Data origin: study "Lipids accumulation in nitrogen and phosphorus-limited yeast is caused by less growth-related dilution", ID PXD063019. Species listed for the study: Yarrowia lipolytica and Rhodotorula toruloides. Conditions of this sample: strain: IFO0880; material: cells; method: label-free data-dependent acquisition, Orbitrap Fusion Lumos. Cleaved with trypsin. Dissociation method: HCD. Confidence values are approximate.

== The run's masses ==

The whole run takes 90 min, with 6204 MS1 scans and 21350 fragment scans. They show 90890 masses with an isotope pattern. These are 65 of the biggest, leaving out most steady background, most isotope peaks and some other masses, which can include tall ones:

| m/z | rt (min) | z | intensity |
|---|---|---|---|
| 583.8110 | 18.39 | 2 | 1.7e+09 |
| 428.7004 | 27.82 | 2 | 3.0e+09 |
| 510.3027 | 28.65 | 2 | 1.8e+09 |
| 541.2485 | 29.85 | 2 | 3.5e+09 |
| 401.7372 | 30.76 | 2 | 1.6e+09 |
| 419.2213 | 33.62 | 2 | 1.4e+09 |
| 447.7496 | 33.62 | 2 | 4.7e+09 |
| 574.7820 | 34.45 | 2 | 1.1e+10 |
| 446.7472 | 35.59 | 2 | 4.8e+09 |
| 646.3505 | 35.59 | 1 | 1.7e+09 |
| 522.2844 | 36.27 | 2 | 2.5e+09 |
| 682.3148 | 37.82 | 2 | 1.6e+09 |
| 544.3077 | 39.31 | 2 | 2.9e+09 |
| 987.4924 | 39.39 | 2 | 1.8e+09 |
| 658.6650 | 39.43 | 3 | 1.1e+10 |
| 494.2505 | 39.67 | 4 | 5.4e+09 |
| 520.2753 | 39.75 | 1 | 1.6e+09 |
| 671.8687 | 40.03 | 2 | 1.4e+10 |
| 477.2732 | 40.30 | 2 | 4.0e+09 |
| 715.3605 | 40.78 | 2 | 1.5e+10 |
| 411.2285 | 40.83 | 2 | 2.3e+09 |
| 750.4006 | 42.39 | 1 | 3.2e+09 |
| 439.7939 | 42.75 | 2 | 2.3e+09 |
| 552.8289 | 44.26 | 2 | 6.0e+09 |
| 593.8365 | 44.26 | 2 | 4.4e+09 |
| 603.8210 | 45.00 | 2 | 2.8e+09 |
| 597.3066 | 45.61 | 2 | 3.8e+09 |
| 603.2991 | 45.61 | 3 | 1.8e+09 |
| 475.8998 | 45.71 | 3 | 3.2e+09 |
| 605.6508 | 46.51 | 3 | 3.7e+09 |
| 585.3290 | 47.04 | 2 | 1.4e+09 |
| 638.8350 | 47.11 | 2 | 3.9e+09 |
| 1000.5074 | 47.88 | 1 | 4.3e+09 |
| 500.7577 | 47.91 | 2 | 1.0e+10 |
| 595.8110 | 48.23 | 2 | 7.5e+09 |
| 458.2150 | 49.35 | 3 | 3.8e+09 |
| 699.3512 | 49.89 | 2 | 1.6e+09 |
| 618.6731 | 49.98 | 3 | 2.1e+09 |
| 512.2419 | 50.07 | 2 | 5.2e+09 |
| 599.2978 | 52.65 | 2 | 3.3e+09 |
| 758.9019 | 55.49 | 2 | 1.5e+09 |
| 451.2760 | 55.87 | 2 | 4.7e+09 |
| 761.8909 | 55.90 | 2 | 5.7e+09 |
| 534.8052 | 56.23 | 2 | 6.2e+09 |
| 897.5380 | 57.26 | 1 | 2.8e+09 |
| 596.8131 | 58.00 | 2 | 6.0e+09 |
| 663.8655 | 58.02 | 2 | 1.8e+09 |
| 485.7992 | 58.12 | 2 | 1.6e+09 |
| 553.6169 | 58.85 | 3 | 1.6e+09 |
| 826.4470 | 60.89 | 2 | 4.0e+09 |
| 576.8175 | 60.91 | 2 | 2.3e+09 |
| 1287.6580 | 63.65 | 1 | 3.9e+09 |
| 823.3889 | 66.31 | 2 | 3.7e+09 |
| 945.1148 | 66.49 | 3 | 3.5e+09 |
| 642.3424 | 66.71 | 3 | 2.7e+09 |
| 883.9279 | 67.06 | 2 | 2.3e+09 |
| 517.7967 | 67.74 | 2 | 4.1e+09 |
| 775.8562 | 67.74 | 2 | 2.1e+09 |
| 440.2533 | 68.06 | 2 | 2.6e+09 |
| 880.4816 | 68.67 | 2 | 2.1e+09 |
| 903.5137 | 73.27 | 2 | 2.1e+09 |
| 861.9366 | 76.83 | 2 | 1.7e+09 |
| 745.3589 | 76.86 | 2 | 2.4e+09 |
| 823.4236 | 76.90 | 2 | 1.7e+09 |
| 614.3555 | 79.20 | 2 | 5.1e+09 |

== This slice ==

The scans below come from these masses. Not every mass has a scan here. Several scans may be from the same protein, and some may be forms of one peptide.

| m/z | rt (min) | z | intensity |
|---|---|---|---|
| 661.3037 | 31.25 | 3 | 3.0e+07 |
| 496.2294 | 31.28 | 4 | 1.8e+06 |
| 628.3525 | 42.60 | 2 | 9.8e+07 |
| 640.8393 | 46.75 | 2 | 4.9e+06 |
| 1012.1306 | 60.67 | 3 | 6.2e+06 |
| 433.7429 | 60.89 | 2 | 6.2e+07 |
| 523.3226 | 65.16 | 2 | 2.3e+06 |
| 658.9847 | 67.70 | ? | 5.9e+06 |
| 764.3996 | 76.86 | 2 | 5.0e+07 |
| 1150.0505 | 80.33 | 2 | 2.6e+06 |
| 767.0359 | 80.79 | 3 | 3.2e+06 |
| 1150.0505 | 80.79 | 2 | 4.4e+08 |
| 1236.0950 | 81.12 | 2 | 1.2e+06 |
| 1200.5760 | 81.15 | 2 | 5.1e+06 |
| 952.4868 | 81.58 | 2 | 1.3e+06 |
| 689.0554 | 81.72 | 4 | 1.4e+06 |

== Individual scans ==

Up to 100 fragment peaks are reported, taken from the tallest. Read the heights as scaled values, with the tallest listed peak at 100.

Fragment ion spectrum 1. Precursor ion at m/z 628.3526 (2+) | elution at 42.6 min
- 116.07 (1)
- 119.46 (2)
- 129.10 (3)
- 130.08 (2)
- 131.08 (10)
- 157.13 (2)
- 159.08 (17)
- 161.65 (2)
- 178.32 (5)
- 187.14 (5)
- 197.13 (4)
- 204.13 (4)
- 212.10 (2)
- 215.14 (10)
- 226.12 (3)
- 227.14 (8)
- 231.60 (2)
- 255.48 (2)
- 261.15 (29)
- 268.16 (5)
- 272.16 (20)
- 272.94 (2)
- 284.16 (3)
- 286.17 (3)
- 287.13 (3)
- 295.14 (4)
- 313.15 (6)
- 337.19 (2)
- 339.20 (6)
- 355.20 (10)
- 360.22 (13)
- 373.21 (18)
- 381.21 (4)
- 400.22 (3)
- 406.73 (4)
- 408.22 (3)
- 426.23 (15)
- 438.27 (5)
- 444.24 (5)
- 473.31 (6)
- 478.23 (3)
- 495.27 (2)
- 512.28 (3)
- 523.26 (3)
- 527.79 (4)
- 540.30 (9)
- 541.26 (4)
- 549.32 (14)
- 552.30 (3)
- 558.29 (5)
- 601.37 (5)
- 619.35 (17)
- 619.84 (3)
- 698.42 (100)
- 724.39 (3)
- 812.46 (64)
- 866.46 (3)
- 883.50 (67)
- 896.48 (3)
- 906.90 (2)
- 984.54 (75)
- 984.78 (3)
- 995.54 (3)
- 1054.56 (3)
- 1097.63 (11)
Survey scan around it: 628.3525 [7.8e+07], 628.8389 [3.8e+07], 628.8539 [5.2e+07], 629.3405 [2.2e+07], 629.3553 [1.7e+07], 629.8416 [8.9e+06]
Ranking:
1. SALTANPQLVGGK [99%]
Protein: BY PROTMAP: gi|472581860|gb|EMS19575.1| long-chain acyl-CoA synthetase [Rhodosporidium toruloides NP11] gi|647402599|emb|CDR48832.1| RHTO0S20e02344g1_1 [Rhodosporidium toruloides] (FGENESH: predicted gene_15.100, A0A0K3CPQ0)
Identified fragments: 129.10 = y1-H2O | 130.08 = y1-NH3 | 131.08 = a2 | 159.08 = b2 | 187.14 = internal-LT-CO | 197.13 = internal-LT-H2O | 204.13 = y2 | 212.10 = internal-NP | 215.14 = internal-LT | 226.12 = internal-PQ | 261.15 = y3 | 268.16 = internal-ALT-H2O | 272.16 = b3 | 286.17 = internal-ALT | 287.13 = internal-TAN | 339.20 = internal-PQL | 355.20 = b4-H2O | 360.22 = y4 | 373.21 = b4 | 400.22 = internal-LTAN | 406.73 = y8++ | 426.23 = b5-H2O | 438.27 = internal-PQLV | 444.24 = b5 | 473.31 = y5 | 541.26 = b6-NH3 | 549.32 = y11++ | 558.29 = b6 | 601.37 = y6 | 619.35 = prec-H2O++ | 619.84 = prec-NH3++ | 698.42 = y7 | 812.46 = y8 | 883.50 = y9 | 896.48 = b9 | 984.54 = y10 | 995.54 = b10 | 1097.63 = y11

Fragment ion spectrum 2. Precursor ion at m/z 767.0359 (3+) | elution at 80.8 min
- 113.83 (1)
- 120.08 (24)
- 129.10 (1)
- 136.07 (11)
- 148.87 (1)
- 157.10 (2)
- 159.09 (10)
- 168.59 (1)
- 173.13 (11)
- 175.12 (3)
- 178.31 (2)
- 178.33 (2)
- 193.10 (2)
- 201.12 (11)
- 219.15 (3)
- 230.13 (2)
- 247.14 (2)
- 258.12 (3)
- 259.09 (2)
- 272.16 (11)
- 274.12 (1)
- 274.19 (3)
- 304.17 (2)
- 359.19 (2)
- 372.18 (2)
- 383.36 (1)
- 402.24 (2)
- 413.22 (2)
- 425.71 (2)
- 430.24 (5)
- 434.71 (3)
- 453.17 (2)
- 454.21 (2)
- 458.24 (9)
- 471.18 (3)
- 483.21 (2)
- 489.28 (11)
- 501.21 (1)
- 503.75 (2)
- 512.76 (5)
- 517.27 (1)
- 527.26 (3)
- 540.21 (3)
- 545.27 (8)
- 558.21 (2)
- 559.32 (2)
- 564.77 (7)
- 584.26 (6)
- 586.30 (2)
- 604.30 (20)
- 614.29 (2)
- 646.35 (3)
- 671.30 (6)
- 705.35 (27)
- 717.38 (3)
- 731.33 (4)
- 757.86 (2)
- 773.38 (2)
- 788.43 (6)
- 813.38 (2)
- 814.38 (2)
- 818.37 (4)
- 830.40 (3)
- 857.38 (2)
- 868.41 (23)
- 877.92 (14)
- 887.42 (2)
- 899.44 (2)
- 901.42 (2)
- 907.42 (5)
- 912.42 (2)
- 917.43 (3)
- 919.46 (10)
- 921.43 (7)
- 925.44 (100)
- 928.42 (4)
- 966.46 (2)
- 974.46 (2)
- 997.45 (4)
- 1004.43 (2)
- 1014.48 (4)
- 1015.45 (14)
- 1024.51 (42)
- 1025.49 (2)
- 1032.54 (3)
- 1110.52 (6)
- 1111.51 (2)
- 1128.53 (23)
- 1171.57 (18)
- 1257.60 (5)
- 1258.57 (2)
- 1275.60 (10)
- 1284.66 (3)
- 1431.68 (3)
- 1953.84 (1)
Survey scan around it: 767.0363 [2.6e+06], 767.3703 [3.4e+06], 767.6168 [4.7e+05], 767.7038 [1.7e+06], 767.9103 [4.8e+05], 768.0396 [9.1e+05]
Ranking:
1. SLAWSPDGSNLFVGYTDSQVR [99%]
Protein: Putative CPC2 protein (AAT19DRAFT_9909, A0A2T0A1B8)
Identified fragments: 120.08 = Imm-F | 129.10 = internal-VG-CO | 136.07 = Imm-Y | 157.10 = internal-VG | 159.09 = Imm-W | 173.13 = a2 | 175.12 = y1 | 201.12 = b2 | 230.13 = internal-AW-CO | 258.12 = internal-AW | 272.16 = b3 | 274.12 = internal-WS | 274.19 = y2 | 304.17 = internal-FVG | 402.24 = y3 | 425.71 = y7-H2O++ | 430.24 = a4 | 434.71 = y7++ | 454.21 = y8-H2O++ | 458.24 = b4 | 471.18 = internal-PDGSN | 489.28 = y4 | 503.75 = y9-H2O++ | 512.76 = y9++ | 517.27 = a5 | 527.26 = b5-H2O | 545.27 = b5 | 584.26 = internal-PDGSNL | 586.30 = y10++ | 604.30 = y5 | 705.35 = y6 | 814.38 = b8 | 868.41 = y7 | 877.92 = y16++ | 901.42 = b9 | 907.42 = y8-H2O | 912.42 = y17-H2O++ | 921.43 = y17++ | 925.44 = y8 | 997.45 = b10-H2O | 1014.48 = y18++ | 1015.45 = b10 | 1024.51 = y9 | 1110.52 = b11-H2O | 1111.51 = b11-NH3 | 1128.53 = b11 | 1171.57 = y10 | 1257.60 = b12-H2O | 1258.57 = b12-NH3 | 1275.60 = b12 | 1284.66 = y11 | 1431.68 = b14

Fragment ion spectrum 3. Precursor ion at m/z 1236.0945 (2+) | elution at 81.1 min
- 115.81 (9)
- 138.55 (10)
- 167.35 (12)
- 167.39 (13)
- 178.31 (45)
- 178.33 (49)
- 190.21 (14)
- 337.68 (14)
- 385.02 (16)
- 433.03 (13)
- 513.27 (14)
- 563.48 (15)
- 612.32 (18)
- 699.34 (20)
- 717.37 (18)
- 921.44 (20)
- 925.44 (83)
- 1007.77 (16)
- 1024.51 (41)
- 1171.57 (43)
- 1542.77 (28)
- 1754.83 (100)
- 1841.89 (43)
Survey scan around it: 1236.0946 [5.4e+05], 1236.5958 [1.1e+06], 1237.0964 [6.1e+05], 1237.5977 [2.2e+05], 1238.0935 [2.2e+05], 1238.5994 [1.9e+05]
Relative to scan 2, the neutral mass is about 172.09 Da heavier. Shared peaks include that scan's y8, y9, y10 and y17++. Moved by the same mass: scan 2's b5 to 717.37 (b7 here).
Ranking:
1. ATSLAWSPDGSNLFVGYTDSQVR [90%]
Protein: Putative CPC2 protein (AAT19DRAFT_9909, A0A2T0A1B8)
Identified fragments: 612.32 = b6-H2O | 699.34 = b7-H2O | 717.37 = b7 | 921.44 = y17++ | 925.44 = y8 | 1024.51 = y9 | 1171.57 = y10 | 1542.77 = y14 | 1754.83 = y16 | 1841.89 = y17

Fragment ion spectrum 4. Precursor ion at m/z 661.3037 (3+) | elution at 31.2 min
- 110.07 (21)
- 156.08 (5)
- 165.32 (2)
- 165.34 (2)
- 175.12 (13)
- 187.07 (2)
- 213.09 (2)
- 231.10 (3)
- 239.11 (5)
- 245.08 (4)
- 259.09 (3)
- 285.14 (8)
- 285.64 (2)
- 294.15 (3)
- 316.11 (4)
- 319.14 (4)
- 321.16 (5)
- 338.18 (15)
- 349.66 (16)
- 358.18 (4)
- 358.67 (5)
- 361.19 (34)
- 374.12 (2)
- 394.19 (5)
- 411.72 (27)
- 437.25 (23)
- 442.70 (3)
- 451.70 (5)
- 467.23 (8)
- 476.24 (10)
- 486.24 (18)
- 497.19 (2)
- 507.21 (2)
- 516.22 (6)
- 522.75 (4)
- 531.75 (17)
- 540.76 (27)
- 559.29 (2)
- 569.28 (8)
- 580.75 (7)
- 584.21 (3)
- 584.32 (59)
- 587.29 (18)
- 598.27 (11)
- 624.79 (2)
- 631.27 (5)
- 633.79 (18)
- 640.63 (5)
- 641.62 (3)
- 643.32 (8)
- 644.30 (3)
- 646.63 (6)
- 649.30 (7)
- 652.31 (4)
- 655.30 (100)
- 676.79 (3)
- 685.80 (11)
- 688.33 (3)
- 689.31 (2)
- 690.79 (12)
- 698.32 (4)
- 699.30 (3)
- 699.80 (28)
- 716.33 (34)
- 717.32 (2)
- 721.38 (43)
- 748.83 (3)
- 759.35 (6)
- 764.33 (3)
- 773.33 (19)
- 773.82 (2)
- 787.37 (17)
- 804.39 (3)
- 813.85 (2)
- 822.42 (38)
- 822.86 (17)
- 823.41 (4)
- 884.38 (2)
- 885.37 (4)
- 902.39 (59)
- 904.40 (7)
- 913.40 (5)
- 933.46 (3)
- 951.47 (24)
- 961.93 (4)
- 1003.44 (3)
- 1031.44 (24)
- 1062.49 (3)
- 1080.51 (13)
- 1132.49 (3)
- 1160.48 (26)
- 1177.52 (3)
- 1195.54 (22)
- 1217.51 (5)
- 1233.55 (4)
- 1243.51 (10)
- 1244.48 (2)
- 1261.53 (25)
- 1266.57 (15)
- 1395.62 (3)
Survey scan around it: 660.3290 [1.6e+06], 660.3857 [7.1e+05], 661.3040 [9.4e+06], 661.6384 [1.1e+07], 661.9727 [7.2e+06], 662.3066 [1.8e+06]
Ranking:
1. RSGGQTEADEETHFVYR [99%]
Protein: RNA polymerase Rpc34 subunit-domain containing protein (FGENESH: predicted gene_3.663, A0A0K3CGR5)
Identified fragments: 110.07 = Imm-H | 175.12 = y1 | 187.07 = internal-AD | 213.09 = internal-TE-H2O | 231.10 = internal-TE | 239.11 = internal-TH | 245.08 = internal-DE | 259.09 = internal-EE | 285.14 = b6-H2O++ | 285.64 = b6-NH3++ | 294.15 = b6++ | 316.11 = internal-EAD | 321.16 = y2-NH3 | 338.18 = y2 | 349.66 = b7-H2O++ | 358.18 = b4 | 358.67 = b7++ | 361.19 = y5++ | 374.12 = internal-DEE | 394.19 = b8++ | 411.72 = y6++ | 437.25 = y3 | 442.70 = b9-H2O++ | 451.70 = b9++ | 467.23 = y7-H2O++ | 476.24 = y7++ | 486.24 = b5 | 497.19 = internal-EETH | 507.21 = b10-H2O++ | 516.22 = b10++ | 531.75 = y8-H2O++ | 540.76 = y8++ | 559.29 = a6 | 569.28 = b6-H2O | 580.75 = b11++ | 584.32 = y4 | 587.29 = b6 | 598.27 = y9++ | 624.79 = y10-H2O++ | 631.27 = b12++ | 633.79 = y10++ | 655.30 = prec-H2O+++ | 688.33 = a7 | 689.31 = y11-H2O++ | 690.79 = b13-H2O++ | 698.32 = y11++ | 699.30 = b7-NH3 | 699.80 = b13++ | 716.33 = b7 | 721.38 = y5 | 748.83 = y12++ | 764.33 = b14-H2O++ | 773.33 = b14++ | 787.37 = b8 | 822.42 = y6 | 822.86 = b15++ | 884.38 = b9-H2O | 885.37 = b9-NH3 | 902.39 = b9 | 904.40 = b16++ | 913.40 = y16++ | 933.46 = y7-H2O | 951.47 = y7 | 1003.44 = a10 | 1031.44 = b10 | 1062.49 = y8-H2O | 1080.51 = y8 | 1132.49 = a11 | 1160.48 = b11 | 1177.52 = y9-H2O | 1195.54 = y9 | 1243.51 = b12-H2O | 1261.53 = b12 | 1266.57 = y10 | 1395.62 = y11

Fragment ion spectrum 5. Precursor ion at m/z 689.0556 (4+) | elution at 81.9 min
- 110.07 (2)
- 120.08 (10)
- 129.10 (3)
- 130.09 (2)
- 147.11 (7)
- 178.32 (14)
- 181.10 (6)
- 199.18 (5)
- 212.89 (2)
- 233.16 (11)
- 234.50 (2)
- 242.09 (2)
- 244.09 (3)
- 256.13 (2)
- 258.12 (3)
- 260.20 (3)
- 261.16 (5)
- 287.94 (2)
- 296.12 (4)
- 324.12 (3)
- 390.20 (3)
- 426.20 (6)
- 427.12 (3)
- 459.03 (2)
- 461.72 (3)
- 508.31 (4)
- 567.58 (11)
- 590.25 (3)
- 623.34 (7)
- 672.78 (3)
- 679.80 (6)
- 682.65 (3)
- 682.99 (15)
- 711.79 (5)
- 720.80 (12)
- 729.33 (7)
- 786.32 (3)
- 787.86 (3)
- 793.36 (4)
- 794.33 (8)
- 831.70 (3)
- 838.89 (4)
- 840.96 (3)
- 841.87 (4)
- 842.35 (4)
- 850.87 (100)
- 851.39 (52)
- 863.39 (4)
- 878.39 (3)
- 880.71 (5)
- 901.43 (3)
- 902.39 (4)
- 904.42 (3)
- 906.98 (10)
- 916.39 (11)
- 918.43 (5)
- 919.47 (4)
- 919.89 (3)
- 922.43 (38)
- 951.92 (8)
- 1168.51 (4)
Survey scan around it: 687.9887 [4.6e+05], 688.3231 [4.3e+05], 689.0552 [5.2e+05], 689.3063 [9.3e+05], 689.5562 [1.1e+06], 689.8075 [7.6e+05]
Ranking:
1. LFEFMHETHEGVQDMAC[Nethylmaleimide]DTFIK [99%]
Protein: BY PROTMAP: gi|472583837|gb|EMS21461.1| exportin-1 [Rhodosporidium toruloides NP11] gi|647402254|emb|CDR48536.1| RHTO0S18e02212g1_1 [Rhodosporidium toruloides] (FGENESH: predicted gene_4.45, A0A0K3CC03)
Identified fragments: 110.07 = Imm-H | 120.08 = Imm-F | 129.10 = y1-H2O | 130.09 = y1-NH3 | 147.11 = y1 | 233.16 = a2 | 244.09 = internal-QD | 260.20 = y2 | 261.16 = b2 | 390.20 = b3 | 426.20 = y6++ | 461.72 = y7++ | 508.31 = y4 | 567.58 = b14+++ | 623.34 = y5 | 679.80 = b11++ | 729.33 = b12++ | 793.36 = b13++ | 831.70 = y20+++ | 841.87 = b14-H2O++ | 842.35 = b14-NH3++ | 850.87 = b14++ | 851.39 = y6 | 880.71 = y21+++ | 904.42 = y7-H2O | 916.39 = b15++ | 922.43 = y7 | 951.92 = b16++ | 1168.51 = y9

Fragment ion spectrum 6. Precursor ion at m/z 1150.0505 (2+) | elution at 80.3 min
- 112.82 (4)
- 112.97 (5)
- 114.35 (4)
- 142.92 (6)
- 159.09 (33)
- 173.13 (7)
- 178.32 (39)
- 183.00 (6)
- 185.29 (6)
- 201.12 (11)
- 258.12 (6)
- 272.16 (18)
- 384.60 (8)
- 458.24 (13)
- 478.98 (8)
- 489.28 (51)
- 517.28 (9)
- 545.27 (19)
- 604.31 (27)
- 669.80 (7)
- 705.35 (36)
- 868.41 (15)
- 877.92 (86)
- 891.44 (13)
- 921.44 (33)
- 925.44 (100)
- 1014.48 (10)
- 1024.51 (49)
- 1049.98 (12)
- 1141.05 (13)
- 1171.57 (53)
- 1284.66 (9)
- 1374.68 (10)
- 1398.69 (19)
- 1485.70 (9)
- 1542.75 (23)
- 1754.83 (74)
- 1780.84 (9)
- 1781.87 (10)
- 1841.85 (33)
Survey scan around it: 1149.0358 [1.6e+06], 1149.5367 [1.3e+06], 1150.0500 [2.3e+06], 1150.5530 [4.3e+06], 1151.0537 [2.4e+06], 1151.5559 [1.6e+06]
Same neutral mass as scan 2, at another charge and at about the same time. Recurring here: that scan's y7, y8, y9, y10, y11, y16++, y17++ and y18++.
Ranking:
1. SLAWSPDGSNLFVGYTDSQVR [99%]
Protein: Putative CPC2 protein (AAT19DRAFT_9909, A0A2T0A1B8)
Identified fragments: 159.09 = Imm-W | 173.13 = a2 | 201.12 = b2 | 258.12 = internal-AW | 272.16 = b3 | 458.24 = b4 | 489.28 = y4 | 517.28 = a5 | 545.27 = b5 | 604.31 = y5 | 705.35 = y6 | 868.41 = y7 | 877.92 = y16++ | 921.44 = y17++ | 925.44 = y8 | 1014.48 = y18++ | 1024.51 = y9 | 1049.98 = y19++ | 1141.05 = prec-H2O++ | 1171.57 = y10 | 1284.66 = y11 | 1374.68 = b13 | 1398.69 = y12 | 1542.75 = y14 | 1754.83 = y16 | 1841.85 = y17

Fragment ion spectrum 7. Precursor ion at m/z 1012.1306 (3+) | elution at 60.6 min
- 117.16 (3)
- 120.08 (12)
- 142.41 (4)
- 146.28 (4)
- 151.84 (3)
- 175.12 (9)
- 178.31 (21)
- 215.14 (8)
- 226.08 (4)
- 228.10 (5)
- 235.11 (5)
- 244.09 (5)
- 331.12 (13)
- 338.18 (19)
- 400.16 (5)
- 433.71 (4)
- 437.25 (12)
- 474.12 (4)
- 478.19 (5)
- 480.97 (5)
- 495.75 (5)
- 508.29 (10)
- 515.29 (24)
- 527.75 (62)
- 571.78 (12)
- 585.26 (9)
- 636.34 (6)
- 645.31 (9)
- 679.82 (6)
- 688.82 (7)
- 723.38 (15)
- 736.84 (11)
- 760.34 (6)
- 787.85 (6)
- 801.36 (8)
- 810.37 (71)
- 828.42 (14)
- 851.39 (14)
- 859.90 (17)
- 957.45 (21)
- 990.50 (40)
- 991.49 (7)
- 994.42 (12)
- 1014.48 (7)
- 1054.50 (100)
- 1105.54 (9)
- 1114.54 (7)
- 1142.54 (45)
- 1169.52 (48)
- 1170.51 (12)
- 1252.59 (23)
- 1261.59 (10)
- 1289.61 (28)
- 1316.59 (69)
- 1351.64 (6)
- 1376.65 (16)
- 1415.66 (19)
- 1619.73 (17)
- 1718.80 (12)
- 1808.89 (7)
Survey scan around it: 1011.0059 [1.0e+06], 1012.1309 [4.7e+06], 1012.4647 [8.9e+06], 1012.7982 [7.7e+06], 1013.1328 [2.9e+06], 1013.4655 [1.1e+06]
Ranking:
1. SSALRPTDEGQFSNEVFDPSM[Oxidation]SQAVYR [99%]
Protein: L-ornithine N(5)-monooxygenase [NAD(P)H] (FGENESH: predicted gene_15.170, A0A0K3CPW6)
Identified fragments: 120.08 = Imm-F | 175.12 = y1 | 226.08 = internal-NE-H2O | 228.10 = b3-H2O | 235.11 = internal-FS | 244.09 = internal-NE | 331.12 = internal-SNE | 338.18 = y2 | 437.25 = y3 | 495.75 = y9-CH4SO++ | 508.29 = y4 | 515.29 = b5 | 527.75 = y9++ | 571.78 = b11++ | 585.26 = y10++ | 636.34 = y5 | 645.31 = b12++ | 679.82 = b13-H2O++ | 688.82 = b13++ | 723.38 = y6 | 736.84 = b14-H2O++ | 801.36 = b15-H2O++ | 810.37 = b15++ | 828.42 = b8 | 851.39 = b16-NH3++ | 859.90 = b16++ | 990.50 = y9-CH4SO | 1014.48 = b10 | 1054.50 = y9 | 1142.54 = b11 | 1169.52 = y10 | 1252.59 = y11-CH4SO | 1289.61 = b12 | 1316.59 = y11 | 1376.65 = b13 | 1415.66 = y12 | 1619.73 = b15 | 1718.80 = b16

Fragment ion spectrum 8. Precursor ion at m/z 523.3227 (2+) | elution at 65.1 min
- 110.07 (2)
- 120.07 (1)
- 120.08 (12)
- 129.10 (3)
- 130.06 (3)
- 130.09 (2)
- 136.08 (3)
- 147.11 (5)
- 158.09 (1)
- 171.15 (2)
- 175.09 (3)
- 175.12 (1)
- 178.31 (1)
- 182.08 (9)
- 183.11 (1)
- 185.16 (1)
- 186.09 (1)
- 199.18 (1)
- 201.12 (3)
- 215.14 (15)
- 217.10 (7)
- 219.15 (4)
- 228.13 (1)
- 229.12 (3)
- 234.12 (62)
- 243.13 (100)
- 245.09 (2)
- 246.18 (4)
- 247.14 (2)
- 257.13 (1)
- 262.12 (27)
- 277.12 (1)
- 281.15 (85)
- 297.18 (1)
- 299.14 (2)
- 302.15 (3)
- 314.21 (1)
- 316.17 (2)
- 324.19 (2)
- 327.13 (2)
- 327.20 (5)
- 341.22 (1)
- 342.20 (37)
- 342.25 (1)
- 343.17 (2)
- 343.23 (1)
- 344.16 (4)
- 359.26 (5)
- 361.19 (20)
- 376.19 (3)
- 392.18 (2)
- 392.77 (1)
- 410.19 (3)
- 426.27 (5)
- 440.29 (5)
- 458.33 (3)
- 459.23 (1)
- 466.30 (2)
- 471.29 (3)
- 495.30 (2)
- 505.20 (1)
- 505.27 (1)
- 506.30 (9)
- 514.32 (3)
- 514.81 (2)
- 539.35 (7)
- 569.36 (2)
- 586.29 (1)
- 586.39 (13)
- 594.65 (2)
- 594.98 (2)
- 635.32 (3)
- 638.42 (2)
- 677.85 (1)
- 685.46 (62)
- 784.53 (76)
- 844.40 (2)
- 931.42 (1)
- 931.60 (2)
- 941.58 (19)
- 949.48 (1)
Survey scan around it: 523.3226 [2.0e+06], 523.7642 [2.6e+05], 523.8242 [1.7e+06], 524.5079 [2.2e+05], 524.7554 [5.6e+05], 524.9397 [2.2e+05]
Ranking:
1. NFVVQVIVK [99%]
Protein: BY PROTMAP: gi|472583837|gb|EMS21461.1| exportin-1 [Rhodosporidium toruloides NP11] gi|647402254|emb|CDR48536.1| RHTO0S18e02212g1_1 [Rhodosporidium toruloides] (FGENESH: predicted gene_4.45, A0A0K3CC03)
Identified fragments: 120.08 = Imm-F | 129.10 = y1-H2O | 130.09 = y1-NH3 | 147.11 = y1 | 219.15 = internal-FV-CO | 228.13 = internal-VQ | 234.12 = a2 | 245.09 = b2-NH3 | 246.18 = y2 | 247.14 = internal-FV | 262.12 = b2 | 327.20 = internal-VVQ | 341.22 = internal-QVI | 343.17 = b3-H2O | 343.23 = y6++ | 344.16 = b3-NH3 | 359.26 = y3 | 361.19 = b3 | 392.77 = y7++ | 426.27 = internal-VVQV | 440.29 = internal-VQVI | 458.33 = y4 | 466.30 = y8++ | 514.32 = prec-H2O++ | 514.81 = prec-NH3++ | 569.36 = y5-NH3 | 586.39 = y5 | 685.46 = y6 | 784.53 = y7 | 931.60 = y8

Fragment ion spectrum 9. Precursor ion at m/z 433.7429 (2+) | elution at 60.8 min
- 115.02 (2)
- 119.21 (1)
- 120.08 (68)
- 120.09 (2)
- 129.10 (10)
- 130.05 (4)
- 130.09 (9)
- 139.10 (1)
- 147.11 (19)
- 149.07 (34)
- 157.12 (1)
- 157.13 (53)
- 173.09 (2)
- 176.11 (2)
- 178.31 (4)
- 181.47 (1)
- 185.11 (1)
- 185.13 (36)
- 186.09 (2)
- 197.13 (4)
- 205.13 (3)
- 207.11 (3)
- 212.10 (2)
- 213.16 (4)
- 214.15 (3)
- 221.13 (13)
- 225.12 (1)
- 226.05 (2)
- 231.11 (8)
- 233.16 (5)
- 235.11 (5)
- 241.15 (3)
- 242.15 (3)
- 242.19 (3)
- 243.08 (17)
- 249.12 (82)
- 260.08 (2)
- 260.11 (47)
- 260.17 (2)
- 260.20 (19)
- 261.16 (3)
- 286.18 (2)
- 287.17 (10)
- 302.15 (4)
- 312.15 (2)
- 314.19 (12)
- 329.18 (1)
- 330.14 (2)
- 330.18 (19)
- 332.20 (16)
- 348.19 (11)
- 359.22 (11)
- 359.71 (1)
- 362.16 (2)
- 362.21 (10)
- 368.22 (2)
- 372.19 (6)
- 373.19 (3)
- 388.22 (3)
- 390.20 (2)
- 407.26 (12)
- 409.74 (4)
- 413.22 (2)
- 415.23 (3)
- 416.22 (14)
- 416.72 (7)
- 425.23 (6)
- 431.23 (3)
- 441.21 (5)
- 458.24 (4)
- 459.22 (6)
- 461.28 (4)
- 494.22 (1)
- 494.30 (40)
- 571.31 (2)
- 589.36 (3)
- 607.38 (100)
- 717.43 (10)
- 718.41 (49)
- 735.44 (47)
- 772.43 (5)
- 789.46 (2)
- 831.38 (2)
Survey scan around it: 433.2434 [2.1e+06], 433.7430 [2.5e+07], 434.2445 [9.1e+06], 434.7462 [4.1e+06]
Ranking:
1. MQISFLK [99%]
Protein: L-ornithine N(5)-monooxygenase [NAD(P)H] (FGENESH: predicted gene_15.170, A0A0K3CPW6)
Identified fragments: 120.08 = Imm-F | 129.10 = y1-H2O | 130.09 = y1-NH3 | 147.11 = y1 | 207.11 = internal-SF-CO | 214.15 = internal-QI-CO | 233.16 = internal-FL-CO | 235.11 = internal-SF | 242.15 = internal-QI | 242.19 = y2-H2O | 243.08 = b2-NH3 | 260.11 = b2 | 260.20 = y2 | 261.16 = internal-FL | 329.18 = internal-QIS | 330.18 = internal-ISF-H2O | 348.19 = internal-ISF | 359.22 = y6-H2O++ | 359.71 = y6-NH3++ | 368.22 = y6++ | 373.19 = b3 | 407.26 = y3 | 425.23 = prec-NH3++ | 461.28 = internal-ISFL | 494.30 = y4 | 607.38 = y5 | 717.43 = y6-H2O | 718.41 = y6-NH3 | 735.44 = y6

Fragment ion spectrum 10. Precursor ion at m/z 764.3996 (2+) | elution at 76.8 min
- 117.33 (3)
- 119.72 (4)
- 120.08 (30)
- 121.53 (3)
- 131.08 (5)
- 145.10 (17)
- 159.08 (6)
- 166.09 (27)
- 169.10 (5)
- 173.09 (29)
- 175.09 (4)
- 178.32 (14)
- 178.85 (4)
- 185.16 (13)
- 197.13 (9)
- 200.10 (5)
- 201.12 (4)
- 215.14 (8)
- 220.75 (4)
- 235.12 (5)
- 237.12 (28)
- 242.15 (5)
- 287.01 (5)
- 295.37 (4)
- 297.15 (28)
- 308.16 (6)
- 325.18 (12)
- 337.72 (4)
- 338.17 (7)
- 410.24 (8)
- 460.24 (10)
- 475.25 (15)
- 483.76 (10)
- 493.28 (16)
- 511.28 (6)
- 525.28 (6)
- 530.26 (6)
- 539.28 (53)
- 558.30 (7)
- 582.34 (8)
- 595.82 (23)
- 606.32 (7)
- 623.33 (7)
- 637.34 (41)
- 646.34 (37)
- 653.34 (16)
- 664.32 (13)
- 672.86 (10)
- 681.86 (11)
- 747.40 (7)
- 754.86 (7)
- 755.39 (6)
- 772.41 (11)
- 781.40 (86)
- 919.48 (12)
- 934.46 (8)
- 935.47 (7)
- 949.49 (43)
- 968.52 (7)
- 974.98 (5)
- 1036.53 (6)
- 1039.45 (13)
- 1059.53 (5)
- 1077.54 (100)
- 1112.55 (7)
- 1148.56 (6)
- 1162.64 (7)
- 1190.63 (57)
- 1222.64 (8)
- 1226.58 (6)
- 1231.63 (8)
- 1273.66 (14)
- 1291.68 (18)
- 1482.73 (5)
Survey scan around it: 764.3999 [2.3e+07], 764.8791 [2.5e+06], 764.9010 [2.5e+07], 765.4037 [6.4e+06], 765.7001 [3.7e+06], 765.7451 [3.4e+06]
Ranking:
1. SAFPHLQPAQITAF [99%]
Protein: BY PROTMAP: gi|472583837|gb|EMS21461.1| exportin-1 [Rhodosporidium toruloides NP11] gi|647402254|emb|CDR48536.1| RHTO0S18e02212g1_1 [Rhodosporidium toruloides] (FGENESH: predicted gene_4.45, A0A0K3CC03)
Identified fragments: 120.08 = Imm-F | 131.08 = a2 | 145.10 = internal-TA-CO | 159.08 = b2 | 166.09 = y1 | 169.10 = internal-PA | 173.09 = internal-TA | 197.13 = internal-IT-H2O | 200.10 = internal-AQ | 215.14 = internal-IT | 235.12 = internal-PH | 237.12 = y2 | 242.15 = internal-LQ | 297.15 = internal-QPA | 338.17 = y3 | 410.24 = internal-LQPA | 475.25 = b9++ | 539.28 = b10++ | 595.82 = b11++ | 637.34 = b12-H2O++ | 646.34 = b12++ | 653.34 = b6 | 672.86 = b13-H2O++ | 681.86 = b13++ | 747.40 = y7 | 755.39 = prec-H2O++ | 781.40 = b7 | 949.49 = b9 | 1059.53 = b10-H2O | 1077.54 = b10 | 1162.64 = a11 | 1190.63 = b11 | 1222.64 = y11 | 1273.66 = b12-H2O | 1291.68 = b12

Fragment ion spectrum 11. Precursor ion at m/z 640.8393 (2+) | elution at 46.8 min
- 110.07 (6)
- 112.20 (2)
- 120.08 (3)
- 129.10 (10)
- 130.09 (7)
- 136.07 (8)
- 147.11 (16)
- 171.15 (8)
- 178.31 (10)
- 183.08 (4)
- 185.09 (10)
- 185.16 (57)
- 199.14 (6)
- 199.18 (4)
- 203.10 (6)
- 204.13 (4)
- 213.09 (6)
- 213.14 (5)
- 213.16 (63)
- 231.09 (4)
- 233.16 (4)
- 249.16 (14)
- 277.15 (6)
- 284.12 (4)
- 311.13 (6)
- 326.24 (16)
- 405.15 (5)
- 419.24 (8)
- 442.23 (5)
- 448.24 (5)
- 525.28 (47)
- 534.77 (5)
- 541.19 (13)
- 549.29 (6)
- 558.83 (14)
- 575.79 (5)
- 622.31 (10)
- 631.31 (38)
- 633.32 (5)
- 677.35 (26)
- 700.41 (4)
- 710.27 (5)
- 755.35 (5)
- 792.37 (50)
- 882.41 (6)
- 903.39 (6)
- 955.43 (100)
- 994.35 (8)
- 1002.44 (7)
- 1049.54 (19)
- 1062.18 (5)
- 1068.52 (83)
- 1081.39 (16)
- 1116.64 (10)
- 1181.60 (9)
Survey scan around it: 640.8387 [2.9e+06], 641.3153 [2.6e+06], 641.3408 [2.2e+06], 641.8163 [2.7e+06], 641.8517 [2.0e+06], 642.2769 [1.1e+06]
Ranking:
1. VLIYDGATSDVK [99%]
Protein: BY PROTMAP: gi|472581860|gb|EMS19575.1| long-chain acyl-CoA synthetase [Rhodosporidium toruloides NP11] gi|647402599|emb|CDR48832.1| RHTO0S20e02344g1_1 [Rhodosporidium toruloides] (FGENESH: predicted gene_15.100, A0A0K3CPQ0)
Identified fragments: 129.10 = y1-H2O | 130.09 = y1-NH3 | 136.07 = Imm-Y | 147.11 = y1 | 185.16 = a2 | 213.16 = b2 | 249.16 = internal-IY-CO | 277.15 = internal-IY | 326.24 = b3 | 448.24 = y4 | 534.77 = y10++ | 549.29 = y5 | 677.35 = y7 | 792.37 = y8 | 955.43 = y9 | 1068.52 = y10 | 1181.60 = y11

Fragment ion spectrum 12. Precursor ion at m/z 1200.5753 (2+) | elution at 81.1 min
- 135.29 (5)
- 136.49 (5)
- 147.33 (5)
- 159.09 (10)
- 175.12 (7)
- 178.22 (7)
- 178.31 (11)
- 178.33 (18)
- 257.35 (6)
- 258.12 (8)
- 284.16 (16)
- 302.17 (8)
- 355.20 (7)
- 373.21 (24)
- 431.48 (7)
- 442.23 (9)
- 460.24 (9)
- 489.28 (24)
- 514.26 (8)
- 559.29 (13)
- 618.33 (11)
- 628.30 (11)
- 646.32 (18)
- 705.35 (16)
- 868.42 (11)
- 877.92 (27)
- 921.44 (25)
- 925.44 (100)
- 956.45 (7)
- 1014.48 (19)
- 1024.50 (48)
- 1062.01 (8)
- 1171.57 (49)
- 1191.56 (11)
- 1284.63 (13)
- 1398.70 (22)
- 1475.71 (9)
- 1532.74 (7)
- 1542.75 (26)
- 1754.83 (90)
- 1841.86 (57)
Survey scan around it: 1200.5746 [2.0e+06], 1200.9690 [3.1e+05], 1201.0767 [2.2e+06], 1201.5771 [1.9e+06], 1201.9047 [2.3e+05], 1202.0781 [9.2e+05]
Against scan 3, this peptide measures about 71.04 Da lighter. The two peak together, so the shorter may have broken off the longer in the ion source. Recurring here: that scan's y8, y9, y10, y14, y16, y17 and y17++. Shifted by that mass: scan 3's b7 to 646.32 (b6 here).
Ranking:
1. TSLAWSPDGSNLFVGYTDSQVR [99%]
Protein: Putative CPC2 protein (AAT19DRAFT_9909, A0A2T0A1B8)
Identified fragments: 159.09 = Imm-W | 175.12 = y1 | 258.12 = internal-AW | 284.16 = b3-H2O | 302.17 = b3 | 355.20 = b4-H2O | 373.21 = b4 | 489.28 = y4 | 559.29 = b5 | 618.33 = a6 | 628.30 = b6-H2O | 646.32 = b6 | 705.35 = y6 | 868.42 = y7 | 877.92 = y16++ | 921.44 = y17++ | 925.44 = y8 | 1014.48 = y18++ | 1024.50 = y9 | 1171.57 = y10 | 1191.56 = prec-H2O++ | 1398.70 = y12 | 1475.71 = b14 | 1532.74 = b15 | 1542.75 = y14 | 1754.83 = y16 | 1841.86 = y17

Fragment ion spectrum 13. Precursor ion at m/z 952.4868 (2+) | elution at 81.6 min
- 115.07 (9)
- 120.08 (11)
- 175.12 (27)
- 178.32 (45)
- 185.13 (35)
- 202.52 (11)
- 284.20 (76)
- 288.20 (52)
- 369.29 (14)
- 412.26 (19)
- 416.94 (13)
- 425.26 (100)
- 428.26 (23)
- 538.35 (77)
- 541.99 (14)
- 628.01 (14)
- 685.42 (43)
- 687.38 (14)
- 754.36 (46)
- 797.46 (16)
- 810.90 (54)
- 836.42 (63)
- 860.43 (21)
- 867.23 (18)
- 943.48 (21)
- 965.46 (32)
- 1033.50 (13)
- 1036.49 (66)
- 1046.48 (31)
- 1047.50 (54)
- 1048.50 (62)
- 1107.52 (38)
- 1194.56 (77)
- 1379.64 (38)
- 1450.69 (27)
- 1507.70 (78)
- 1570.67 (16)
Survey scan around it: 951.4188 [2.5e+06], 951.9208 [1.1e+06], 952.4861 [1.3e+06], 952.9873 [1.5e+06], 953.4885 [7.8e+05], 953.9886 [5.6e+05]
Ranking:
1. LAVIGAGQSAAEC[Trioxidation]FLHLR [90%]
Protein: L-ornithine N(5)-monooxygenase [NAD(P)H] (FGENESH: predicted gene_15.170, A0A0K3CPW6)
Identified fragments: 120.08 = Imm-F | 175.12 = y1 | 185.13 = b2 | 284.20 = b3 | 288.20 = y2 | 425.26 = y3 | 538.35 = y4 | 685.42 = y5 | 754.36 = y14++ | 797.46 = b9 | 810.90 = y15++ | 836.42 = y6 | 860.43 = y16++ | 943.48 = prec-H2O++ | 965.46 = y7 | 1036.49 = y8 | 1107.52 = y9 | 1194.56 = y10 | 1379.64 = y12 | 1450.69 = y13 | 1507.70 = y14

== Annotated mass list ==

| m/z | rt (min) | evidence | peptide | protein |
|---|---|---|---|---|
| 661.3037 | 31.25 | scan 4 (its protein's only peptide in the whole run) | RSGGQTEADEETHFVYR | RNA polymerase Rpc34 subunit-domain containing protein (A0A0K3CGR5) (rests on one peptide) |
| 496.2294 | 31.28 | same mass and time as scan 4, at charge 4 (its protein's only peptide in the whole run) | RSGGQTEADEETHFVYR | RNA polymerase Rpc34 subunit-domain containing protein (A0A0K3CGR5) (rests on one peptide) |
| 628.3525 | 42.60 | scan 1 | SALTANPQLVGGK | BY PROTMAP: gi|472581860|gb|EMS19575.1| long-chain acyl-CoA synthetase [Rhodosporidium toruloides NP11] gi|647402599|emb|CDR48832.1| RHTO0S20e02344g1_1 [Rhodosporidium toruloides] (A0A0K3CPQ0) |
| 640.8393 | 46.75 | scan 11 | VLIYDGATSDVK | BY PROTMAP: gi|472581860|gb|EMS19575.1| long-chain acyl-CoA synthetase [Rhodosporidium toruloides NP11] gi|647402599|emb|CDR48832.1| RHTO0S20e02344g1_1 [Rhodosporidium toruloides] (A0A0K3CPQ0) |
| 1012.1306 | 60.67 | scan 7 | SSALRPTDEGQFSNEVFDPSM[Oxidation]SQAVYR | L-ornithine N(5)-monooxygenase [NAD(P)H] (A0A0K3CPW6) |
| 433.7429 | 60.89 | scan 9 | MQISFLK | L-ornithine N(5)-monooxygenase [NAD(P)H] (A0A0K3CPW6) |
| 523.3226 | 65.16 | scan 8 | NFVVQVIVK | BY PROTMAP: gi|472583837|gb|EMS21461.1| exportin-1 [Rhodosporidium toruloides NP11] gi|647402254|emb|CDR48536.1| RHTO0S18e02212g1_1 [Rhodosporidium toruloides] (A0A0K3CC03) |
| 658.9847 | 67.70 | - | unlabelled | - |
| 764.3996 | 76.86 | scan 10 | SAFPHLQPAQITAF | BY PROTMAP: gi|472583837|gb|EMS21461.1| exportin-1 [Rhodosporidium toruloides NP11] gi|647402254|emb|CDR48536.1| RHTO0S18e02212g1_1 [Rhodosporidium toruloides] (A0A0K3CC03) |
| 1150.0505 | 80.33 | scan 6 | SLAWSPDGSNLFVGYTDSQVR | Putative CPC2 protein (A0A2T0A1B8) |
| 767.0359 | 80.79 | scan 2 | SLAWSPDGSNLFVGYTDSQVR | Putative CPC2 protein (A0A2T0A1B8) |
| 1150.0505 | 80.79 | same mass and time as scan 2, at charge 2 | SLAWSPDGSNLFVGYTDSQVR | Putative CPC2 protein (A0A2T0A1B8) |
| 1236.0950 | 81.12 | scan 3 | ATSLAWSPDGSNLFVGYTDSQVR | Putative CPC2 protein (A0A2T0A1B8) |
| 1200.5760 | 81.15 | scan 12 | TSLAWSPDGSNLFVGYTDSQVR | Putative CPC2 protein (A0A2T0A1B8) |
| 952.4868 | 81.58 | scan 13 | LAVIGAGQSAAEC[Trioxidation]FLHLR | L-ornithine N(5)-monooxygenase [NAD(P)H] (A0A0K3CPW6) |
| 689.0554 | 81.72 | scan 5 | LFEFMHETHEGVQDMAC[Nethylmaleimide]DTFIK | BY PROTMAP: gi|472583837|gb|EMS21461.1| exportin-1 [Rhodosporidium toruloides NP11] gi|647402254|emb|CDR48536.1| RHTO0S18e02212g1_1 [Rhodosporidium toruloides] (A0A0K3CC03) |

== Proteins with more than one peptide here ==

- Scans 1 and 11: 2 peptides of BY PROTMAP: gi|472581860|gb|EMS19575.1| long-chain acyl-CoA synthetase [Rhodosporidium toruloides NP11] gi|647402599|emb|CDR48832.1| RHTO0S20e02344g1_1 [Rhodosporidium toruloides] (FGENESH: predicted gene_15.100, A0A0K3CPQ0). These scans cover residues 197-208 and 603-615 of its 696 residues.
- Scans 2, 3, 6 and 12: 3 peptides of Putative CPC2 protein (AAT19DRAFT_9909, A0A2T0A1B8). These scans cover residues 285-307 of its 313 residues.
- Scans 5, 8 and 10: 3 peptides of BY PROTMAP: gi|472583837|gb|EMS21461.1| exportin-1 [Rhodosporidium toruloides NP11] gi|647402254|emb|CDR48536.1| RHTO0S18e02212g1_1 [Rhodosporidium toruloides] (FGENESH: predicted gene_4.45, A0A0K3CC03). These scans cover residues 92-100, 579-600 and 996-1009 of its 1085 residues.
- Scans 7, 9 and 13: 3 peptides of L-ornithine N(5)-monooxygenase [NAD(P)H] (FGENESH: predicted gene_15.170, A0A0K3CPW6). These scans cover residues 101-107, 270-287 and 310-336 of its 635 residues.